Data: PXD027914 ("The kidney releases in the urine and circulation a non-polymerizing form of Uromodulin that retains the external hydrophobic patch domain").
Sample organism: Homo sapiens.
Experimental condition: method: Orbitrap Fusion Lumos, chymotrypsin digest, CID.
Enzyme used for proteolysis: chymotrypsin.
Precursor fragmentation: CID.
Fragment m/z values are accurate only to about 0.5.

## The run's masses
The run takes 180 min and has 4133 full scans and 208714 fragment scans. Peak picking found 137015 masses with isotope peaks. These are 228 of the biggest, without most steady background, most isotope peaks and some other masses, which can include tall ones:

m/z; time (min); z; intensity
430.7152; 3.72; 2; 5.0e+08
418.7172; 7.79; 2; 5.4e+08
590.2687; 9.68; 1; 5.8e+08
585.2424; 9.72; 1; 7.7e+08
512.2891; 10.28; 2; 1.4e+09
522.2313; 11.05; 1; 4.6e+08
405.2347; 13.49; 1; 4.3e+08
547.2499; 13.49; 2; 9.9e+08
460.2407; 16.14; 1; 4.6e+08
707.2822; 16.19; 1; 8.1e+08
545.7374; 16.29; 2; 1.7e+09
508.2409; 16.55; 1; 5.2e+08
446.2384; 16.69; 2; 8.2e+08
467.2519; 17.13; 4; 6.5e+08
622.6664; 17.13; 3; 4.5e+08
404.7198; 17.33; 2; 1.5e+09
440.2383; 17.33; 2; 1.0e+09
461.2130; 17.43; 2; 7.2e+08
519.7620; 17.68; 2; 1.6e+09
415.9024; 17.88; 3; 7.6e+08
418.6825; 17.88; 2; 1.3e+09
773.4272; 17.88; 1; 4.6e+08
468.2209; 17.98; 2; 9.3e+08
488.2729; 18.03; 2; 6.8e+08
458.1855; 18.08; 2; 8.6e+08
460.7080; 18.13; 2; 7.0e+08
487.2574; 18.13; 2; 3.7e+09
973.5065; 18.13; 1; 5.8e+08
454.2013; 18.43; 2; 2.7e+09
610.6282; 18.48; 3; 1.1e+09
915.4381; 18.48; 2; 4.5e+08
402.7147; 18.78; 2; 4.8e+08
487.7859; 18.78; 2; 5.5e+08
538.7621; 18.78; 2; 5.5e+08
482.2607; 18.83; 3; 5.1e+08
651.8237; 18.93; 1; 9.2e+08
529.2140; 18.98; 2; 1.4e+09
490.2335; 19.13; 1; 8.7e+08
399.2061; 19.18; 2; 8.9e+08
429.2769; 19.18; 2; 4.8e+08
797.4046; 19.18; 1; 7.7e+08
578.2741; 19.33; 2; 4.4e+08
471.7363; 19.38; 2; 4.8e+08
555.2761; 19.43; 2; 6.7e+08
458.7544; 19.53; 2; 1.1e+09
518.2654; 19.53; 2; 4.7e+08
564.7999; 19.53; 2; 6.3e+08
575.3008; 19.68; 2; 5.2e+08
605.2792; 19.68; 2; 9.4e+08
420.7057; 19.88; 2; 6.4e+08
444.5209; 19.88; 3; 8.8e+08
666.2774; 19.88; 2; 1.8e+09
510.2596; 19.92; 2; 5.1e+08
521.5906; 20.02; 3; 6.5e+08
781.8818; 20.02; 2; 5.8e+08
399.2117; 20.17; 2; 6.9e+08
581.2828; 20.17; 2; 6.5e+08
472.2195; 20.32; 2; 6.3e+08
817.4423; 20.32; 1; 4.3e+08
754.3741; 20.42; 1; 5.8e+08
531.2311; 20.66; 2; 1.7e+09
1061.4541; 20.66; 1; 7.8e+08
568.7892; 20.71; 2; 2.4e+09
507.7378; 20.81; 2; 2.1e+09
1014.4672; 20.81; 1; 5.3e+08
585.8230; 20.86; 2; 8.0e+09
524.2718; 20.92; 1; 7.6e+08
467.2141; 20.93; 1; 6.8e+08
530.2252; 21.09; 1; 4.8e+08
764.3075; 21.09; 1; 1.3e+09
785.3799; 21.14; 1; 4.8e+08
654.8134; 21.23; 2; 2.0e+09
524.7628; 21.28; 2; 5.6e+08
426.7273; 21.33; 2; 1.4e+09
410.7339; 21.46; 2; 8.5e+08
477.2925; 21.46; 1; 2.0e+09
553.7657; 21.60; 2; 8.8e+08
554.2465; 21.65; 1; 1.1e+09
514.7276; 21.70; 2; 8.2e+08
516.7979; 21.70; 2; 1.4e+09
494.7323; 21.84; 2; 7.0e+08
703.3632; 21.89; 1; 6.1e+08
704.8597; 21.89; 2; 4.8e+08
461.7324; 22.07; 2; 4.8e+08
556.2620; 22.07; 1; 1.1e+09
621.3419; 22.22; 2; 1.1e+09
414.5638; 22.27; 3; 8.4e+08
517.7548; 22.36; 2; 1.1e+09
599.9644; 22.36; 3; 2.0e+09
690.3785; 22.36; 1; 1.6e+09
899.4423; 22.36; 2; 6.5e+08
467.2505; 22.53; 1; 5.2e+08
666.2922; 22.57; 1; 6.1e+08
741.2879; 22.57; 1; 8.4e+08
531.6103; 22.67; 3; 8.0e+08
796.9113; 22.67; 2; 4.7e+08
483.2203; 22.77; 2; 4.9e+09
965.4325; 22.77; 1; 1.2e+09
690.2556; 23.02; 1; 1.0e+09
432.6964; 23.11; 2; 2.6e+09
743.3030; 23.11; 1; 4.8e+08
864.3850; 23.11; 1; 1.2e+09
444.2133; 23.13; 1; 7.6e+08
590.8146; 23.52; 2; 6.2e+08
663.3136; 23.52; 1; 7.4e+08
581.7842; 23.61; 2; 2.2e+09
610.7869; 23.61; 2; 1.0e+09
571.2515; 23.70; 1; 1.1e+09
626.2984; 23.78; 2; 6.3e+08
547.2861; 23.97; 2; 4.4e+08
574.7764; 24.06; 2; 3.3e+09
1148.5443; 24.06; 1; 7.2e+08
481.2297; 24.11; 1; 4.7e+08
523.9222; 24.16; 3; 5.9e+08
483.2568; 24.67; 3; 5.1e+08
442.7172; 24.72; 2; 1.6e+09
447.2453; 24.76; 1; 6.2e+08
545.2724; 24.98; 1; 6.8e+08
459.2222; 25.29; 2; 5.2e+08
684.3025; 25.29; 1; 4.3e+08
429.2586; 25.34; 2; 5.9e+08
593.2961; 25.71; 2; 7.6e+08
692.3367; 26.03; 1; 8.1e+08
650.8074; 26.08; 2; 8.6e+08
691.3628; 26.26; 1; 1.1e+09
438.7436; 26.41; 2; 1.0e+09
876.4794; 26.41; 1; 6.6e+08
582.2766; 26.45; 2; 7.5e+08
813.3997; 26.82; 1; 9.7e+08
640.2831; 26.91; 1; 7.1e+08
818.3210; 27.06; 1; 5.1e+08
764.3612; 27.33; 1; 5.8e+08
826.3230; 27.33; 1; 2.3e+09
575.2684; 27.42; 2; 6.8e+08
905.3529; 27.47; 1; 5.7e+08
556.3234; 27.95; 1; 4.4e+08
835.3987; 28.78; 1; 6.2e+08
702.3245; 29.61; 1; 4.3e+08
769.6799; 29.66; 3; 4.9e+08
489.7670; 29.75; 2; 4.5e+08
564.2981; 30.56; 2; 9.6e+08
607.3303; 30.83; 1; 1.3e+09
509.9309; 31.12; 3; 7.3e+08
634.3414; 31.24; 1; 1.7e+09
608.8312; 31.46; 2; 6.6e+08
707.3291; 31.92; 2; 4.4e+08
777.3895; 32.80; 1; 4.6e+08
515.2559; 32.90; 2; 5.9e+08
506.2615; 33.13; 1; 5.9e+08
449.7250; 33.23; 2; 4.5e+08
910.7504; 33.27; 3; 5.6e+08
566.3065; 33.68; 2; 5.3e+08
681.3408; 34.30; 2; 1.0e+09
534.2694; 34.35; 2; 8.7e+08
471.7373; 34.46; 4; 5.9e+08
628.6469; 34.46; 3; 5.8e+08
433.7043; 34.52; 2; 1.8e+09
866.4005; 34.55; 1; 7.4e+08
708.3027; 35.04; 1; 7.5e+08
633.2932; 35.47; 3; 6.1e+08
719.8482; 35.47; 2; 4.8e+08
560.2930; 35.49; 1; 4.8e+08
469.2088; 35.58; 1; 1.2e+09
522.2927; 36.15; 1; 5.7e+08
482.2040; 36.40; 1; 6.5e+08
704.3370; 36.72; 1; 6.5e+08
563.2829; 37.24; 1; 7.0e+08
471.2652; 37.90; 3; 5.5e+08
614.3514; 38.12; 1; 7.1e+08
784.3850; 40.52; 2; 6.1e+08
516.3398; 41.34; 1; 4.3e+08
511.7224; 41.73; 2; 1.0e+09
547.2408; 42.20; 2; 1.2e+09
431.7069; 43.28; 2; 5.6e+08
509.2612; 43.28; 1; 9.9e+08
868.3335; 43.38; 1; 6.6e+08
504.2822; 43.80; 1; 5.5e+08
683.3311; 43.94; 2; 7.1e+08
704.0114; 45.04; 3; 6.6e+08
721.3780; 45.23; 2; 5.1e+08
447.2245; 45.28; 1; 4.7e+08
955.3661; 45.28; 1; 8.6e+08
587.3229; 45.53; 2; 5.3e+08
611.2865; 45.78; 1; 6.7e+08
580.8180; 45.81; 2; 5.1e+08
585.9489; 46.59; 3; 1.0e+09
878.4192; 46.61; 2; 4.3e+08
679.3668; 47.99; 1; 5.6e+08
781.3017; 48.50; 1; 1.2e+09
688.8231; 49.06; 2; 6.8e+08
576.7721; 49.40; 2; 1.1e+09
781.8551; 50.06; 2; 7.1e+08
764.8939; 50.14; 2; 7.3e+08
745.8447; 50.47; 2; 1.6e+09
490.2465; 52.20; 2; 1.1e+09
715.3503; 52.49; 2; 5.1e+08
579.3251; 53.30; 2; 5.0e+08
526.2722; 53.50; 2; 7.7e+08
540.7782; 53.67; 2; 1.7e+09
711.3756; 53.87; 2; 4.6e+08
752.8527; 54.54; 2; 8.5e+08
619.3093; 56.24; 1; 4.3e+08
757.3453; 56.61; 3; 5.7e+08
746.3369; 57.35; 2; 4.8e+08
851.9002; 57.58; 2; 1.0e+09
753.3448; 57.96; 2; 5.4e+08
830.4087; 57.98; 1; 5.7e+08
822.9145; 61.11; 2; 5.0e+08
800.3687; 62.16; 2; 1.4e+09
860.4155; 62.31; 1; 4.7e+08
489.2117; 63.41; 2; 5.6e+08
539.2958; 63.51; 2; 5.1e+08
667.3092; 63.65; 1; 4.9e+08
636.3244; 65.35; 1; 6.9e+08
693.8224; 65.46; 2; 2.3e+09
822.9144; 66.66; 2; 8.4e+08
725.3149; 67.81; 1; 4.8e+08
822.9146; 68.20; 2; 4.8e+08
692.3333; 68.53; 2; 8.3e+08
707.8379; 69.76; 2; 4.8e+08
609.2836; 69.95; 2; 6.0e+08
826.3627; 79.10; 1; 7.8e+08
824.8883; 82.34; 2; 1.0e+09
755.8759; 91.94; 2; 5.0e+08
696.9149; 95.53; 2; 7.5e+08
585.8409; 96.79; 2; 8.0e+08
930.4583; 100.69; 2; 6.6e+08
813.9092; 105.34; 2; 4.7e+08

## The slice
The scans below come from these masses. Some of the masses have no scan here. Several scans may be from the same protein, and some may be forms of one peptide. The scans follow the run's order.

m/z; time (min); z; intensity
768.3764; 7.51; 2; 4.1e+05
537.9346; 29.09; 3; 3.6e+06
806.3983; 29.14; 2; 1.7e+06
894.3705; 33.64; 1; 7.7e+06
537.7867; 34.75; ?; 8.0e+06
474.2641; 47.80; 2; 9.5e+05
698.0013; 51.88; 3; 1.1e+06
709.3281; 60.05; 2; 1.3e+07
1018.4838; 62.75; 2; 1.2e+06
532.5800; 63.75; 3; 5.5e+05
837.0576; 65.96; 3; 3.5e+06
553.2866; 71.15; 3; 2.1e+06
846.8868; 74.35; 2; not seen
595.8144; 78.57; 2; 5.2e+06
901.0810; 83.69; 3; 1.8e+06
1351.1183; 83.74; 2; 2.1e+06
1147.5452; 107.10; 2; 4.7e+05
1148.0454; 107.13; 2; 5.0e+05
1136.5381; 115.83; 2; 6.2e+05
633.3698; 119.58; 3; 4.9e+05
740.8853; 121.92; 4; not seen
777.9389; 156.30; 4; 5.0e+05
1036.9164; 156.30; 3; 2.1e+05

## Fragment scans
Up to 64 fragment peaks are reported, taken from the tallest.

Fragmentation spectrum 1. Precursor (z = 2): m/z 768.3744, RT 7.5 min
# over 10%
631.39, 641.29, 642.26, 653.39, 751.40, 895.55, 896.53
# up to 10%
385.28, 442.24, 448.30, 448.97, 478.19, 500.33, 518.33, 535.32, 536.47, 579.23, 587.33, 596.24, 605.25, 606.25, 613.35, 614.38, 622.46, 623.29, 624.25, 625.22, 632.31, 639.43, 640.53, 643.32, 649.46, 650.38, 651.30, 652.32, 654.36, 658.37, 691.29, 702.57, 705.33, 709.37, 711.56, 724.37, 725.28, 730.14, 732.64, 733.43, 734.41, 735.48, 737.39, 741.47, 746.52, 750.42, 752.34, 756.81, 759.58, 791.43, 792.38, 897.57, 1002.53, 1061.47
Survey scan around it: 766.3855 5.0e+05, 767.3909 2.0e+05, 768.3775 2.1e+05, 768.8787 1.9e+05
Fragment matches: none
Proposed peptides: unidentified

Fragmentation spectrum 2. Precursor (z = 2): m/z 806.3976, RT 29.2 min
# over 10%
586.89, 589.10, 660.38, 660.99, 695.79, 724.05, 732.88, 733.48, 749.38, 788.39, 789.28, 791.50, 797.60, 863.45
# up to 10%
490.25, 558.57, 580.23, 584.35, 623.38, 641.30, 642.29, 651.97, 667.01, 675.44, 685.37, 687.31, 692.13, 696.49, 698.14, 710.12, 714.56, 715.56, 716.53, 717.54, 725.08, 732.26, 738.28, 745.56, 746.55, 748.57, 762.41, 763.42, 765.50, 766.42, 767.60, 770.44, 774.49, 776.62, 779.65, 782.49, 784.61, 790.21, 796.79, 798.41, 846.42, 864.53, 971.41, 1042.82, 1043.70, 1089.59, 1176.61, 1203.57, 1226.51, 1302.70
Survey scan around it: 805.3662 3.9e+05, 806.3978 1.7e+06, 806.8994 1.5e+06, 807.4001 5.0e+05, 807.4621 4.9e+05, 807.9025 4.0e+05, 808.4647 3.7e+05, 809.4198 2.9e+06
Fragment matches:
- y7, 766.42
- y8, 863.45
- y12++, 660.38
- b6, 749.38
- b10, 1089.59
- b11, 1176.61
- b11++, 589.10
- b13++, 724.05
- y11-NH3, 1203.57
- y12-NH3, 1302.70
- b6-NH3, 732.26
- parent-H2O++, 797.60
- y7 iso1, 767.60
- y8 iso1, 864.53
Proposed peptides: {"YEVSNRPSGVSNRF": 0.99}
Source protein: Immunoglobulin lambda variable 2-14 (IGLV2-14, P01704)

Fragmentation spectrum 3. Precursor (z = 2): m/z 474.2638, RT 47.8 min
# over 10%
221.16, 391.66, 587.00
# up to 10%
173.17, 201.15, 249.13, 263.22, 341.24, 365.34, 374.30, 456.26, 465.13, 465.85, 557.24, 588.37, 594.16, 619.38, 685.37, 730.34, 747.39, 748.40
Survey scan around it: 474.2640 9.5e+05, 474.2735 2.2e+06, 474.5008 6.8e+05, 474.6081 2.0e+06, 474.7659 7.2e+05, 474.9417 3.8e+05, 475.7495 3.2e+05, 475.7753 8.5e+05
Fragment matches:
- y2, 263.22
- y6, 747.39
- b2, 201.15
- b5, 557.24
- b6, 685.37
- b7++, 391.66
- a2, 173.17
- parent-H2O++, 465.13
- y6 iso1, 748.40
Proposed peptides: {"VTLNEKPF": 0.65}

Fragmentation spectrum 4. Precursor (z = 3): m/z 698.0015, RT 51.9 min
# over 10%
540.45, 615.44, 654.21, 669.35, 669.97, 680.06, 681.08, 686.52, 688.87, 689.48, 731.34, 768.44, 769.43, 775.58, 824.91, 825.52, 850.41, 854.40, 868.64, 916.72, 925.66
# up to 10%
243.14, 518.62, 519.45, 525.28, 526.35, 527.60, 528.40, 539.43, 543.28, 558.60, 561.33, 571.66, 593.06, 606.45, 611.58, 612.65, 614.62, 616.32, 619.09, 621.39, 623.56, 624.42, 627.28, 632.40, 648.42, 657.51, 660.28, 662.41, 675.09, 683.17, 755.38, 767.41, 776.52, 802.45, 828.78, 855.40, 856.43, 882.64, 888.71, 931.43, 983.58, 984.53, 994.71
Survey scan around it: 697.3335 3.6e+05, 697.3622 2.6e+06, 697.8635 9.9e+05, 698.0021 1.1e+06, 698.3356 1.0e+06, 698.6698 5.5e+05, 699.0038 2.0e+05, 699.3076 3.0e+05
Fragment matches:
- y7, 731.34
- y8, 802.45
- y9, 931.43
- y13++, 669.35
- y15++, 775.58
- y16++, 824.91
- y17++, 868.64
- y18++, 925.66
- b2, 243.14
- b5, 543.28
- b7, 755.38
- b5-H2O, 525.28
- b8-H2O, 850.41
Proposed peptides: {"NQNSVPDIHGVEAPAREGAM": 0.90}
Source protein: Dystroglycan 1 (DAG1, Q14118)

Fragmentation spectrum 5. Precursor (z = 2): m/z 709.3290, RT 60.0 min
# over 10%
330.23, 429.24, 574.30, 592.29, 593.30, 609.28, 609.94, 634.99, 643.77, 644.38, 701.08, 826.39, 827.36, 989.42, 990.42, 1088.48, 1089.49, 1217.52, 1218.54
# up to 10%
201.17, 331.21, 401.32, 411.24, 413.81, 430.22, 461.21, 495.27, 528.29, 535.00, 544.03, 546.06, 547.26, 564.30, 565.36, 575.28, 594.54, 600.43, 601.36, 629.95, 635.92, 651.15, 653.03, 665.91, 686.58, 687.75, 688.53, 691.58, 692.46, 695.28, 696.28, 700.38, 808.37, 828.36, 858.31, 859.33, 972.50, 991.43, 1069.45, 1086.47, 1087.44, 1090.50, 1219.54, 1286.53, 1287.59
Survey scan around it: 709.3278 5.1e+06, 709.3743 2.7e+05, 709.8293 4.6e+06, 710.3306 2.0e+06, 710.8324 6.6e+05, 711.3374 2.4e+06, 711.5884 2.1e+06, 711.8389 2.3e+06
Fragment matches:
- y7, 826.39
- y7++, 413.81
- y8, 989.42
- y8++, 495.27
- y9, 1088.48
- y10, 1217.52
- y10++, 609.28
- y11++, 665.91
- b2, 201.17
- b3, 330.23
- b4, 429.24
- b5, 592.29
- b11, 1286.53
- b11++, 643.77
- y7-H2O, 808.37
- b4-H2O, 411.24
- b5-H2O, 574.30
- b11-H2O++, 634.99
- a4, 401.32
- a5, 564.30
- parent-H2O++, 700.38
- parent-NH3++, 701.08
- b4 iso1, 430.22
- b5-H2O iso1, 575.28
- b5 iso1, 593.30
- y7 iso1, 827.36
- y8 iso1, 990.42
Proposed peptides: {"SIEVYPEDHSEL": 0.99}
Source protein: Dystroglycan 1 (DAG1, Q14118)

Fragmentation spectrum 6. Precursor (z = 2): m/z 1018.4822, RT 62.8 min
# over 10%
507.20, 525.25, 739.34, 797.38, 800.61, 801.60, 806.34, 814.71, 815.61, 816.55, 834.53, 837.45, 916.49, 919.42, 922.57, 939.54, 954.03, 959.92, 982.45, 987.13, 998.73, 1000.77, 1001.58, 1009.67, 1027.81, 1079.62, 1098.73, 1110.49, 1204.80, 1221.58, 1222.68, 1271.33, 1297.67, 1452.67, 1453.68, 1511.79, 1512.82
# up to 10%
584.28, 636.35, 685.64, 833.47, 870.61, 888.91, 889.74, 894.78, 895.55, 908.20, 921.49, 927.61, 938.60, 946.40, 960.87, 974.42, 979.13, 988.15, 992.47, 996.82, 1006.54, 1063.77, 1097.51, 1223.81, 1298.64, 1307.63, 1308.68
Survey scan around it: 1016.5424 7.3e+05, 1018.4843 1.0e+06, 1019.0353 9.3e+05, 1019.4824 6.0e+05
Fragment matches:
- y5, 525.25
- y7, 739.34
- y9, 939.54
- y12, 1221.58
- y15, 1452.67
- b6, 584.28
- b12, 1097.51
- b14, 1297.67
- b16, 1511.79
- y5-H2O, 507.20
- y9-H2O, 921.49
- b9-H2O, 797.38
- b10-NH3, 895.55
- b12-H2O, 1079.62
- parent-H2O++, 1009.67
- y12 iso1, 1222.68
- b14 iso1, 1298.64
- y15 iso1, 1453.68
- b16 iso1, 1512.82
Proposed peptides: {"TQPASVSGSPGQSITISC(cam)TGT": 0.90}
Source protein: Immunoglobulin lambda variable 2-14 (IGLV2-14, P01704) (or a close relative)

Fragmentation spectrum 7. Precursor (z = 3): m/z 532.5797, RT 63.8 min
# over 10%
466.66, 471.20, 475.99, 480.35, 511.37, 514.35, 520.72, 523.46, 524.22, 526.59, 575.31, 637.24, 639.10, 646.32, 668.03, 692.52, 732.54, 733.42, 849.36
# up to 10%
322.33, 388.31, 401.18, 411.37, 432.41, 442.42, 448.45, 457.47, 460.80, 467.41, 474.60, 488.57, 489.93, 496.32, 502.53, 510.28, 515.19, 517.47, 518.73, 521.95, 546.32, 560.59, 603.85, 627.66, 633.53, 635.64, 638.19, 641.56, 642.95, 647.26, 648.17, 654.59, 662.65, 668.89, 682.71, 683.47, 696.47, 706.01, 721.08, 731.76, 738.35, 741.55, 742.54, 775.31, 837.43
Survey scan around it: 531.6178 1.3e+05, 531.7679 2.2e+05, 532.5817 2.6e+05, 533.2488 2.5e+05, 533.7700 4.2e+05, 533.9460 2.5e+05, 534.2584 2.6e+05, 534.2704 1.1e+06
Fragment matches:
- y4, 575.31
- y5, 646.32
- y6, 775.31
- y6++, 388.31
- y8++, 480.35
- b5, 637.24
- b9++, 511.37
- b11++, 639.10
- b12++, 696.47
- b8-H2O++, 466.66
- b8++ or y3, 475.99
- parent-H2O+++, 526.59
- b5 iso1, 638.19
- y5 iso1, 647.26
Proposed peptides: {"HWPSEPSEAVRDW": 0.99}
Source protein: Dystroglycan 1 (DAG1, Q14118)

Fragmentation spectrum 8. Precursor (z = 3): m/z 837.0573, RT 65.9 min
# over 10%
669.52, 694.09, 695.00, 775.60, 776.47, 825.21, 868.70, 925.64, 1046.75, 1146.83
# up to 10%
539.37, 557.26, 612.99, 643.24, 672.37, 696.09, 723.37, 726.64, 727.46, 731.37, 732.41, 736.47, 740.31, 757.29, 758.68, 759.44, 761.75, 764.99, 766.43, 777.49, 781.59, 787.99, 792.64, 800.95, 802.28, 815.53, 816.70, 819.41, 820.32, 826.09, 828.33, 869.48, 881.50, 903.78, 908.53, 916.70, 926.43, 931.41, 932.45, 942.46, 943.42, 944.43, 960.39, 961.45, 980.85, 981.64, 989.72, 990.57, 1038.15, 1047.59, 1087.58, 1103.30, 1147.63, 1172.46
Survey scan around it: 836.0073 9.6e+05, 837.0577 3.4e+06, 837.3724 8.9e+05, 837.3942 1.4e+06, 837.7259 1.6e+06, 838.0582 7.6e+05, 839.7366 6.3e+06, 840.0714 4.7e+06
Relative to scan 4, the neutral mass is about 417.17 Da heavier. The peaks in common include that scan's y8, y9, y13++, y15++, y16++, y17++ and y18++. Shifted by that mass: that scan's b5 to 960.39 (b9 here), b7 to 1172.46 (b11 here).
Fragment matches:
- y8, 802.28
- y9, 931.41
- y11, 1087.58
- y13++, 669.52
- y15++, 775.60
- y16++, 825.21
- y17++, 868.70
- y18++, 925.64
- y19++, 989.72
- y20++, 1046.75
- y22++, 1146.83
- b9, 960.39
- b11, 1172.46
- b9-NH3, 943.42
- y9 iso1, 932.45
- b9-NH3 iso1, 944.43
- b9 iso1, 961.45
Proposed peptides: {"GC(cam)SLNQNSVPDIHGVEAPAREGAM": 0.99}
Source protein: Dystroglycan 1 (DAG1, Q14118)

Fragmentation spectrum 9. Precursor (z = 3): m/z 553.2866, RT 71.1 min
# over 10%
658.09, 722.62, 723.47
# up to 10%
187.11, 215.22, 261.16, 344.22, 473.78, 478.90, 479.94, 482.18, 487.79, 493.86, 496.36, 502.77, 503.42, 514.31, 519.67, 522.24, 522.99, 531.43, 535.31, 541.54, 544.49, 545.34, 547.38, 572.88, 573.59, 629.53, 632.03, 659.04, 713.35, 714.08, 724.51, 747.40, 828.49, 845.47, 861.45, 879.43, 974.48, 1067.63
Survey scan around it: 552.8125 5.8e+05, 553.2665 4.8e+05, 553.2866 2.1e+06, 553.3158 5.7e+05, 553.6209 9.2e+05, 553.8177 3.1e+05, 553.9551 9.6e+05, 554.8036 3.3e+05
Fragment matches:
- y10++, 572.88
- y11++, 629.53
- y12++, 658.09
- y13++, 722.62
- b2, 215.22
- b3, 344.22
- y13-H2O++, 713.35
- a2, 187.11
- parent-H2O+++, 547.38
Proposed peptides: {"TLEGLPLDTDKGVHY": 0.90}
Source protein: Dystroglycan 1 (DAG1, Q14118)

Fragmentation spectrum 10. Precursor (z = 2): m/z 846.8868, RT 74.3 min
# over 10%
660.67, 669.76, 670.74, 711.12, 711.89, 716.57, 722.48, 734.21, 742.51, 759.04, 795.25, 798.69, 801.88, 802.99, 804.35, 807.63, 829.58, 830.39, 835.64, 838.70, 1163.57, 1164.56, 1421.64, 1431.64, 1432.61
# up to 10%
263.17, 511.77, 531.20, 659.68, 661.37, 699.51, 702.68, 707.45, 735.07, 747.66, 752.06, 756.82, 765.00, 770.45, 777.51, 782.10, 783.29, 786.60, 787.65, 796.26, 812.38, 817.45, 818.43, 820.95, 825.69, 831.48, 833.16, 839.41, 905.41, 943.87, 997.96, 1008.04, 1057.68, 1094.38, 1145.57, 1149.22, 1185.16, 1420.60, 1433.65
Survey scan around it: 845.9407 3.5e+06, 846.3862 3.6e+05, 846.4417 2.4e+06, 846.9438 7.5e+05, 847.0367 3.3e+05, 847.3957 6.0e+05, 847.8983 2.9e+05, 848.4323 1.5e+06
Fragment matches: none
Proposed peptides: no confident match

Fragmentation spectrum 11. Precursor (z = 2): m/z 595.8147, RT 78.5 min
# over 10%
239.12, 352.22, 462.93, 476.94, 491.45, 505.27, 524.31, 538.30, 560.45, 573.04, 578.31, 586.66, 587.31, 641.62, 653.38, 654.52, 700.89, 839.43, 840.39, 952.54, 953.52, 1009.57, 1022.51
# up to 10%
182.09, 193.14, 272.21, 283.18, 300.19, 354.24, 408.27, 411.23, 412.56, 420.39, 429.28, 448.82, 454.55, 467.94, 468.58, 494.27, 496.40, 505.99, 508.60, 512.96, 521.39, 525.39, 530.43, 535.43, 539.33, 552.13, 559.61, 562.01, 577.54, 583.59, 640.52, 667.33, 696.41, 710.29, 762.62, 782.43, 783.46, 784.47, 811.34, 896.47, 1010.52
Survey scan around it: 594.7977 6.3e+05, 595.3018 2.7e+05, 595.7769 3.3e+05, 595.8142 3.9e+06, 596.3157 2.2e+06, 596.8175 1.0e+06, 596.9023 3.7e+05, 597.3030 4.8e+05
Fragment matches:
- y1, 182.09
- y2, 239.12
- y3, 352.22
- y4, 538.30
- y5, 667.33
- y9, 1022.51
- y10++, 560.45
- b4, 354.24
- b5, 411.23
- b6, 524.31
- b7, 653.38
- b8, 839.43
- b9, 952.54
- b9++, 476.94
- b10, 1009.57
- b10++, 505.27
- parent-H2O++, 586.66
- b6 iso1, 525.39
- y4 iso1, 539.33
- b7 iso1, 654.52
- b8 iso1, 840.39
- b9 iso1, 953.52
- b10 iso1, 1010.52
Proposed peptides: {"APGKGLEWIGY": 0.99}

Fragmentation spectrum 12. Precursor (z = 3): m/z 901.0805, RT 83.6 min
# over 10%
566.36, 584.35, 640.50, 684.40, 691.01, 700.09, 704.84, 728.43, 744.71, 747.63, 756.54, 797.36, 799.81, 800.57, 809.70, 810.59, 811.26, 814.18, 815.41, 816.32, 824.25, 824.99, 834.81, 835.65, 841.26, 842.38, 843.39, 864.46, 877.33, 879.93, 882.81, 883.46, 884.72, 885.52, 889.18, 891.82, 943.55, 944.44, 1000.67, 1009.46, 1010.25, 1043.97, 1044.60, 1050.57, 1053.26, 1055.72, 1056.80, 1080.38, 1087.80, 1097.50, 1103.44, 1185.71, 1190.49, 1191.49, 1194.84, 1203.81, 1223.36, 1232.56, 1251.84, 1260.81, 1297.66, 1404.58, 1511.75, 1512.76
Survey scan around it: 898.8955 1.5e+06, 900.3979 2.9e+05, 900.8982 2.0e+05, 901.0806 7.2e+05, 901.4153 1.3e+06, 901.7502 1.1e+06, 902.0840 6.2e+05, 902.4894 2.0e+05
Relative to scan 6, this peptide measures about 665.27 Da heavier. The peaks in common include that scan's b6, b12, b14 and b16. Shifted by that mass: that scan's y5 to 1190.49 (y12 here), y7 to 1404.58 (y14 here).
Fragment matches:
- y7, 684.40
- y9, 842.38
- y10, 943.55
- y11, 1103.44
- y12, 1190.49
- y14, 1404.58
- b6, 584.35
- b8, 728.43
- b9, 815.41
- b12, 1097.50
- b14, 1297.66
- b15++, 700.09
- b16, 1511.75
- b16++, 756.54
- b18++, 879.93
- b21++, 1009.46
- b22++, 1053.26
- b25++, 1203.81
- b26++, 1232.56
- b27++, 1260.81
- b6-H2O, 566.36
- b9-H2O, 797.36
- b14-H2O++, 640.50
- b15-H2O++, 691.01
- b16-H2O++, 747.63
- b21-H2O++, 1000.67
- b22-H2O++, 1043.97
- b25-H2O++, 1194.84
- b27-H2O++, 1251.84
- b9 iso1, 816.32
- y9 iso1, 843.39
- y10 iso1, 944.44
- y12 iso1, 1191.49
- b16 iso1, 1512.76
Proposed peptides: {"TQPASVSGSPGQSITISC(cam)TGTSSDVGGY": 0.90}
Source protein: Immunoglobulin lambda variable 2-14 (IGLV2-14, P01704)

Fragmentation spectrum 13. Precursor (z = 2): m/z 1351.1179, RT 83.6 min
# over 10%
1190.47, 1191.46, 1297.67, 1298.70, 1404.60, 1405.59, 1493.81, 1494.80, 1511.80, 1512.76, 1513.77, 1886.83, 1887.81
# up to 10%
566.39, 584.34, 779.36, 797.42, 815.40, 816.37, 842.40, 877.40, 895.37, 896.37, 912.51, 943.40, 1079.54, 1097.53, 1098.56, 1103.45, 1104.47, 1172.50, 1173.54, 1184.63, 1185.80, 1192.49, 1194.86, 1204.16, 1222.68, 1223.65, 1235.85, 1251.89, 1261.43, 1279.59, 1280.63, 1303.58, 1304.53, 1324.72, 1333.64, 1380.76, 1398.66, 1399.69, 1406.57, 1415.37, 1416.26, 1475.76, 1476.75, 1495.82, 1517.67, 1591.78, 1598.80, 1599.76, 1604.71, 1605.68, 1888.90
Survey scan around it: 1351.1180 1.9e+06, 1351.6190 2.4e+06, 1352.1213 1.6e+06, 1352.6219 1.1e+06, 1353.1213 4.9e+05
Same neutral mass as scan 12, at another charge and at about the same time. Recurring here: scan 12's b12, b14, b16, y9, y10, y11, y12 and y14.
Fragment matches:
- y9, 842.40
- y10, 943.40
- y11, 1103.45
- y12, 1190.47
- y13, 1303.58
- y14, 1404.60
- y15, 1517.67
- y16, 1604.71
- y19, 1886.83
- b6, 584.34
- b9, 815.40
- b10, 912.51
- b12, 1097.53
- b13, 1184.63
- b14, 1297.67
- b15, 1398.66
- b16, 1511.80
- b17, 1598.80
- y12-H2O, 1172.50
- b6-H2O, 566.39
- b9-H2O, 797.42
- b10-NH3, 895.37
- b12-H2O, 1079.54
- b14-H2O, 1279.59
- b15-H2O, 1380.76
- b16-H2O, 1493.81
- b16-NH3, 1494.80
- b9 iso1, 816.37
- b10-NH3 iso1, 896.37
- b12 iso1, 1098.56
- y11 iso1, 1104.47
- y12-H2O iso1, 1173.54
- y12 iso1, 1191.46
- b14 iso1, 1298.70
- y13 iso1, 1304.53
- b15 iso1, 1399.69
- y14 iso1, 1405.59
- b16-NH3 iso1, 1495.82
- b16 iso1, 1512.76
- b17 iso1, 1599.76
- y16 iso1, 1605.68
- y19 iso1, 1887.81
Proposed peptides: {"TQPASVSGSPGQSITISC(cam)TGTSSDVGGY": 0.90}
Source protein: Immunoglobulin lambda variable 2-14 (IGLV2-14, P01704)

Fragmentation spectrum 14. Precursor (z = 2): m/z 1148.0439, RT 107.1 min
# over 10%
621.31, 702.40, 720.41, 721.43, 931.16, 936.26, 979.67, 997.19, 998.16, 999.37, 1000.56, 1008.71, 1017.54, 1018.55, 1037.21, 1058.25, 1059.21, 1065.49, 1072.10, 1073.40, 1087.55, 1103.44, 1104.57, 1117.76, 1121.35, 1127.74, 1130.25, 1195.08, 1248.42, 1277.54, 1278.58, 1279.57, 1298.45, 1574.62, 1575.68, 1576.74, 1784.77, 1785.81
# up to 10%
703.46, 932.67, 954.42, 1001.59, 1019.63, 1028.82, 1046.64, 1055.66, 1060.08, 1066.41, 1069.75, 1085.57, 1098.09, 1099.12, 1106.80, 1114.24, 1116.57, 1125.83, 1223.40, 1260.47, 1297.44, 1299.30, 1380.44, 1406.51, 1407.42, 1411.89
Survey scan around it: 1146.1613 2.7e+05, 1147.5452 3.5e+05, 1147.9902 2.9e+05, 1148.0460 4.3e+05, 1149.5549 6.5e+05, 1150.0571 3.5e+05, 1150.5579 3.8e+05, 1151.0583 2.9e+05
Fragment matches:
- y9, 954.42
- y12, 1277.54
- y13, 1406.51
- y15, 1574.62
- b5, 621.31
- b6, 720.41
- b9, 1017.54
- b13, 1411.89
- b18++, 979.67
- y12-NH3, 1260.47
- b6-H2O, 702.40
- y10-H2O or b20++, 1065.49
- b6 iso1, 721.43
- b9 iso1, 1018.55
- y12 iso1, 1278.58
- y13 iso1, 1407.42
- y15 iso1, 1575.68
Proposed peptides: {"EQIHLVPAEPPEAC(cam)GELSNGF with an M+1 precursor": 0.95}
Source protein: Protease-associated domain-containing protein 1 (PRADC1, Q9BSG0)

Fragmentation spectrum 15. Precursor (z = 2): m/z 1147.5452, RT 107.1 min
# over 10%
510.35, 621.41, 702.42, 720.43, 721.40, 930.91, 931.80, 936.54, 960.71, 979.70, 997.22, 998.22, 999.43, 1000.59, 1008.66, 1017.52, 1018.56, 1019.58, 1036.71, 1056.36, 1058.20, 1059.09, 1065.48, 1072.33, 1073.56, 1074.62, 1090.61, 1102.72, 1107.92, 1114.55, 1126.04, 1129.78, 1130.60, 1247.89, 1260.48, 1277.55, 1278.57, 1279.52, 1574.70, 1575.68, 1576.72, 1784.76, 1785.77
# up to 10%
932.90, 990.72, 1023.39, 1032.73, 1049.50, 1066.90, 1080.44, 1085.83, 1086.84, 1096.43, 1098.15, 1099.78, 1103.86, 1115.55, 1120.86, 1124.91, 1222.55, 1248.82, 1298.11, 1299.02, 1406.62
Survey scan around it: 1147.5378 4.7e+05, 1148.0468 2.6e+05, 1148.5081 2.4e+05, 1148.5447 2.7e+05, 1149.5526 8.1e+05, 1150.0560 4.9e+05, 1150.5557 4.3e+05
Fragment matches:
- y12, 1277.55
- y13, 1406.62
- y15, 1574.70
- b5, 621.41
- b6, 720.43
- b9, 1017.52
- b10, 1114.55
- b18++, 979.70
- b19++, 1036.71
- y12-NH3, 1260.48
- b6-H2O, 702.42
- y10-H2O or b20++, 1065.48
- b6 iso1, 721.40
- b9 iso1, 1018.56
- y12 iso1, 1278.57
Proposed peptides: {"EQIHLVPAEPPEAC(cam)GELSNGF": 0.90}
Source protein: Protease-associated domain-containing protein 1 (PRADC1, Q9BSG0)

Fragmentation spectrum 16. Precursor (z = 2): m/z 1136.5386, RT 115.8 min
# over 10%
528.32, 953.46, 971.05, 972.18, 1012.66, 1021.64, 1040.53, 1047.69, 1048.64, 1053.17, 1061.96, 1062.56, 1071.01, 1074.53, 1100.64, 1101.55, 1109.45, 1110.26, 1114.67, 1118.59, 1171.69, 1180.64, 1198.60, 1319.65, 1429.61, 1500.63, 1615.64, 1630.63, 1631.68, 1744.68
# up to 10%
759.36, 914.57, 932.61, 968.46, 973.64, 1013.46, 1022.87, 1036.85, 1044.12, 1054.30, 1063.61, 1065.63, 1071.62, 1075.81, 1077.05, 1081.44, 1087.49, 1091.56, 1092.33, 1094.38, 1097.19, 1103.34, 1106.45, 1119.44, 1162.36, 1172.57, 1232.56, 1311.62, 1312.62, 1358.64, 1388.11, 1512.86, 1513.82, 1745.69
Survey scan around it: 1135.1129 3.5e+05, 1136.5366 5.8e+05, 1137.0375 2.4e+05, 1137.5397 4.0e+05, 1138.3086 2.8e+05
Fragment matches:
- y5, 528.32
- y9, 914.57
- y10, 1074.53
- y12, 1232.56
- y13, 1319.65
- b10, 953.46
- b11, 1040.53
- b13, 1198.60
- b14, 1358.64
- b15, 1429.61
- b16, 1500.63
- b17, 1615.64
- b18, 1744.68
- b12-H2O, 1109.45
- b13-H2O, 1180.64
- b12-H2O iso1, 1110.26
- b18 iso1, 1745.69
Proposed peptides: {"TASPDPGEVVSSAC(cam)AADEPVTVL": 0.90}
Source protein: Dystroglycan 1 (DAG1, Q14118)

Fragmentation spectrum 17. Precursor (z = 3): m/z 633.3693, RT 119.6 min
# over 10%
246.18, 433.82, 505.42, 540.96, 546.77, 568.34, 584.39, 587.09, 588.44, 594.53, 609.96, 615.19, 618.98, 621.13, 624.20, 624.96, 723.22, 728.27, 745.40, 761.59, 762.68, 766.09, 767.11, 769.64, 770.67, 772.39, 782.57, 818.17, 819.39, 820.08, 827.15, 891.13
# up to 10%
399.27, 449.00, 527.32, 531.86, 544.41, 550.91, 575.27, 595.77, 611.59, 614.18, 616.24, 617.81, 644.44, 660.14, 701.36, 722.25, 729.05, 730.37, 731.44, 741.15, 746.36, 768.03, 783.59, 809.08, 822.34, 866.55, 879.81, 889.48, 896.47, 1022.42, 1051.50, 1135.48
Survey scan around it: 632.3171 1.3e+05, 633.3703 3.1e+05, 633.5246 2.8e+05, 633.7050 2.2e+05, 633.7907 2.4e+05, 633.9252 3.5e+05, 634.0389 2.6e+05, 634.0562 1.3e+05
Fragment matches:
- y2, 246.18
- y5, 587.09
- y8, 818.17
- y9, 889.48
- b8, 896.47
- b9++, 505.42
- b10++, 540.96
- b11++, 584.39
- b15++, 770.67
- b16++, 827.15
- b17++, 891.13
- b11-H2O++, 575.27
Proposed peptides: {"RVTIPTDLIASSGDIIKV": 0.99}
Source protein: Dystroglycan 1 (DAG1, Q14118)

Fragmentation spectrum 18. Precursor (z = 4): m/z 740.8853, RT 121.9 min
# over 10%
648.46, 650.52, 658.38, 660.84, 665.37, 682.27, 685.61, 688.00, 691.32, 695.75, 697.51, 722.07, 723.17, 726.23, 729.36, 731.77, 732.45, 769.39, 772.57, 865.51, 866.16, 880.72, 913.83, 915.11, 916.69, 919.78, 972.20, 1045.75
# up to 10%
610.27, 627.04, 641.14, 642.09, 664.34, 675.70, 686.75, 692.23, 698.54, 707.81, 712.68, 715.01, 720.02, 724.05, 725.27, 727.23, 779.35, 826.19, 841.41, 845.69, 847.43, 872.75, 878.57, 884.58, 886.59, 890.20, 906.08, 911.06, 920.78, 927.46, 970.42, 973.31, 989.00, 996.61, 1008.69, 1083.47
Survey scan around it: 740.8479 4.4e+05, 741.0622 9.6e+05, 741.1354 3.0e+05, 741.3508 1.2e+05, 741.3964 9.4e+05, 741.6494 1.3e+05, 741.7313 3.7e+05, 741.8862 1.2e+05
Fragment matches:
- y5, 726.23
- y6, 841.41
- y7, 970.42
- y8, 1083.47
- y17++, 1045.75
- y18+++, 731.77
- y23+++, 916.69
- b9, 927.46
- b15++, 826.19
- b7 or b14++, 769.39
- y5 iso1, 727.23
Proposed peptides: {"NVNVKVDTGPREDLIKVLEDMRQEY": 0.95}
Source protein: Keratin, type I cytoskeletal 23 (KRT23, Q9C075) (or a close relative), a common contaminant

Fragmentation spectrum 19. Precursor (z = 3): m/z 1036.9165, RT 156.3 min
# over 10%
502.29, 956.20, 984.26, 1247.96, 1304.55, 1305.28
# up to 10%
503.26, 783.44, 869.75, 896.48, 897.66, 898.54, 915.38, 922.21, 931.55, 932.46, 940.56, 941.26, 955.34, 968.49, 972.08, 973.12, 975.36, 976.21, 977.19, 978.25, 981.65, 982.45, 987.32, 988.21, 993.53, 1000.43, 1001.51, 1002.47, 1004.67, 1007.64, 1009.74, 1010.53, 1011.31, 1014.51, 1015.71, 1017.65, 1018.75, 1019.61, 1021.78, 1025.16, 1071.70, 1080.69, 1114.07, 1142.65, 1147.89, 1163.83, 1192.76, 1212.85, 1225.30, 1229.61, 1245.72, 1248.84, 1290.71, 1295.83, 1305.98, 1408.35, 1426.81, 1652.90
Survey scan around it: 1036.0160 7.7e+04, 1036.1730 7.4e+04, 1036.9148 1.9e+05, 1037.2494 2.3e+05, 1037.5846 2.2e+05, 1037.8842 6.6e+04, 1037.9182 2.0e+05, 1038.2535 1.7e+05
Fragment matches:
- y4, 502.29
- y9, 1000.43
- y10, 1071.70
- y11, 1142.65
- y12, 1229.61
- y23++, 1163.83
- b7, 783.44
- b8, 896.48
- b9, 1009.74
- b10, 1080.69
- b14, 1426.81
- b16, 1652.90
- b18++, 940.56
- b19++, 984.26
- b20++, 1019.61
- b23++, 1147.89
- b25++, 1247.96
- b26++, 1304.55
- a9, 981.65
- y4 iso1, 503.26
- y9 iso1, 1001.51
Proposed peptides: {"RVTIPTDLIASSGDIIKVSAAGKEALPSWL": 0.90}
Source protein: Dystroglycan 1 (DAG1, Q14118)

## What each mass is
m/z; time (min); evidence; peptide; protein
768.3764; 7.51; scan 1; unassigned; -
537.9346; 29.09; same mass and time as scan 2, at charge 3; YEVSNRPSGVSNRF; IGLV2-14
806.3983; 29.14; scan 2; YEVSNRPSGVSNRF; IGLV2-14
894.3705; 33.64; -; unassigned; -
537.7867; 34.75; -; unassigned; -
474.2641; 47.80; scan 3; VTLNEKPF (uncertain); -
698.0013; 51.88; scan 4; NQNSVPDIHGVEAPAREGAM; DAG1
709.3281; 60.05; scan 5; SIEVYPEDHSEL; DAG1
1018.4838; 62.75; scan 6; TQPASVSGSPGQSITISC(cam)TGT; IGLV2-14 (or a close relative)
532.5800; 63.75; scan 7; HWPSEPSEAVRDW; DAG1
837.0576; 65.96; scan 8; GC(cam)SLNQNSVPDIHGVEAPAREGAM; DAG1
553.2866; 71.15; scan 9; TLEGLPLDTDKGVHY; DAG1
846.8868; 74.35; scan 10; unassigned; -
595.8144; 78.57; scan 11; APGKGLEWIGY; -
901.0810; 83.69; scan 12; TQPASVSGSPGQSITISC(cam)TGTSSDVGGY; IGLV2-14
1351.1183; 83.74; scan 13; TQPASVSGSPGQSITISC(cam)TGTSSDVGGY; IGLV2-14
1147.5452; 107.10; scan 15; EQIHLVPAEPPEAC(cam)GELSNGF; PRADC1
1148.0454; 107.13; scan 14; EQIHLVPAEPPEAC(cam)GELSNGF with an M+1 precursor; PRADC1
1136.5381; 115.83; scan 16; TASPDPGEVVSSAC(cam)AADEPVTVL; DAG1
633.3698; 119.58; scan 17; RVTIPTDLIASSGDIIKV; DAG1
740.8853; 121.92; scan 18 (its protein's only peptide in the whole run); NVNVKVDTGPREDLIKVLEDMRQEY; KRT23 (or a close relative), a contaminant (rests on one peptide)
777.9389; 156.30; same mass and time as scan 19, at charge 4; RVTIPTDLIASSGDIIKVSAAGKEALPSWL; DAG1
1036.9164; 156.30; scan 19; RVTIPTDLIASSGDIIKVSAAGKEALPSWL; DAG1

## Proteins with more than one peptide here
- Scans 2, 6, 12 and 13: 3 peptides of Immunoglobulin lambda variable 2-14 (IGLV2-14, P01704). These scans cover residues 24-51 and 70-83 of its 120 residues. 1 of the peptides could also come from a close relative.
- Scans 4, 5, 7, 8, 9, 16, 17 and 19: 8 peptides of Dystroglycan 1 (DAG1, Q14118). These scans cover residues 30-42, 79-108, 116-130, 153-164, 169-191 and 263-286 of its 895 residues.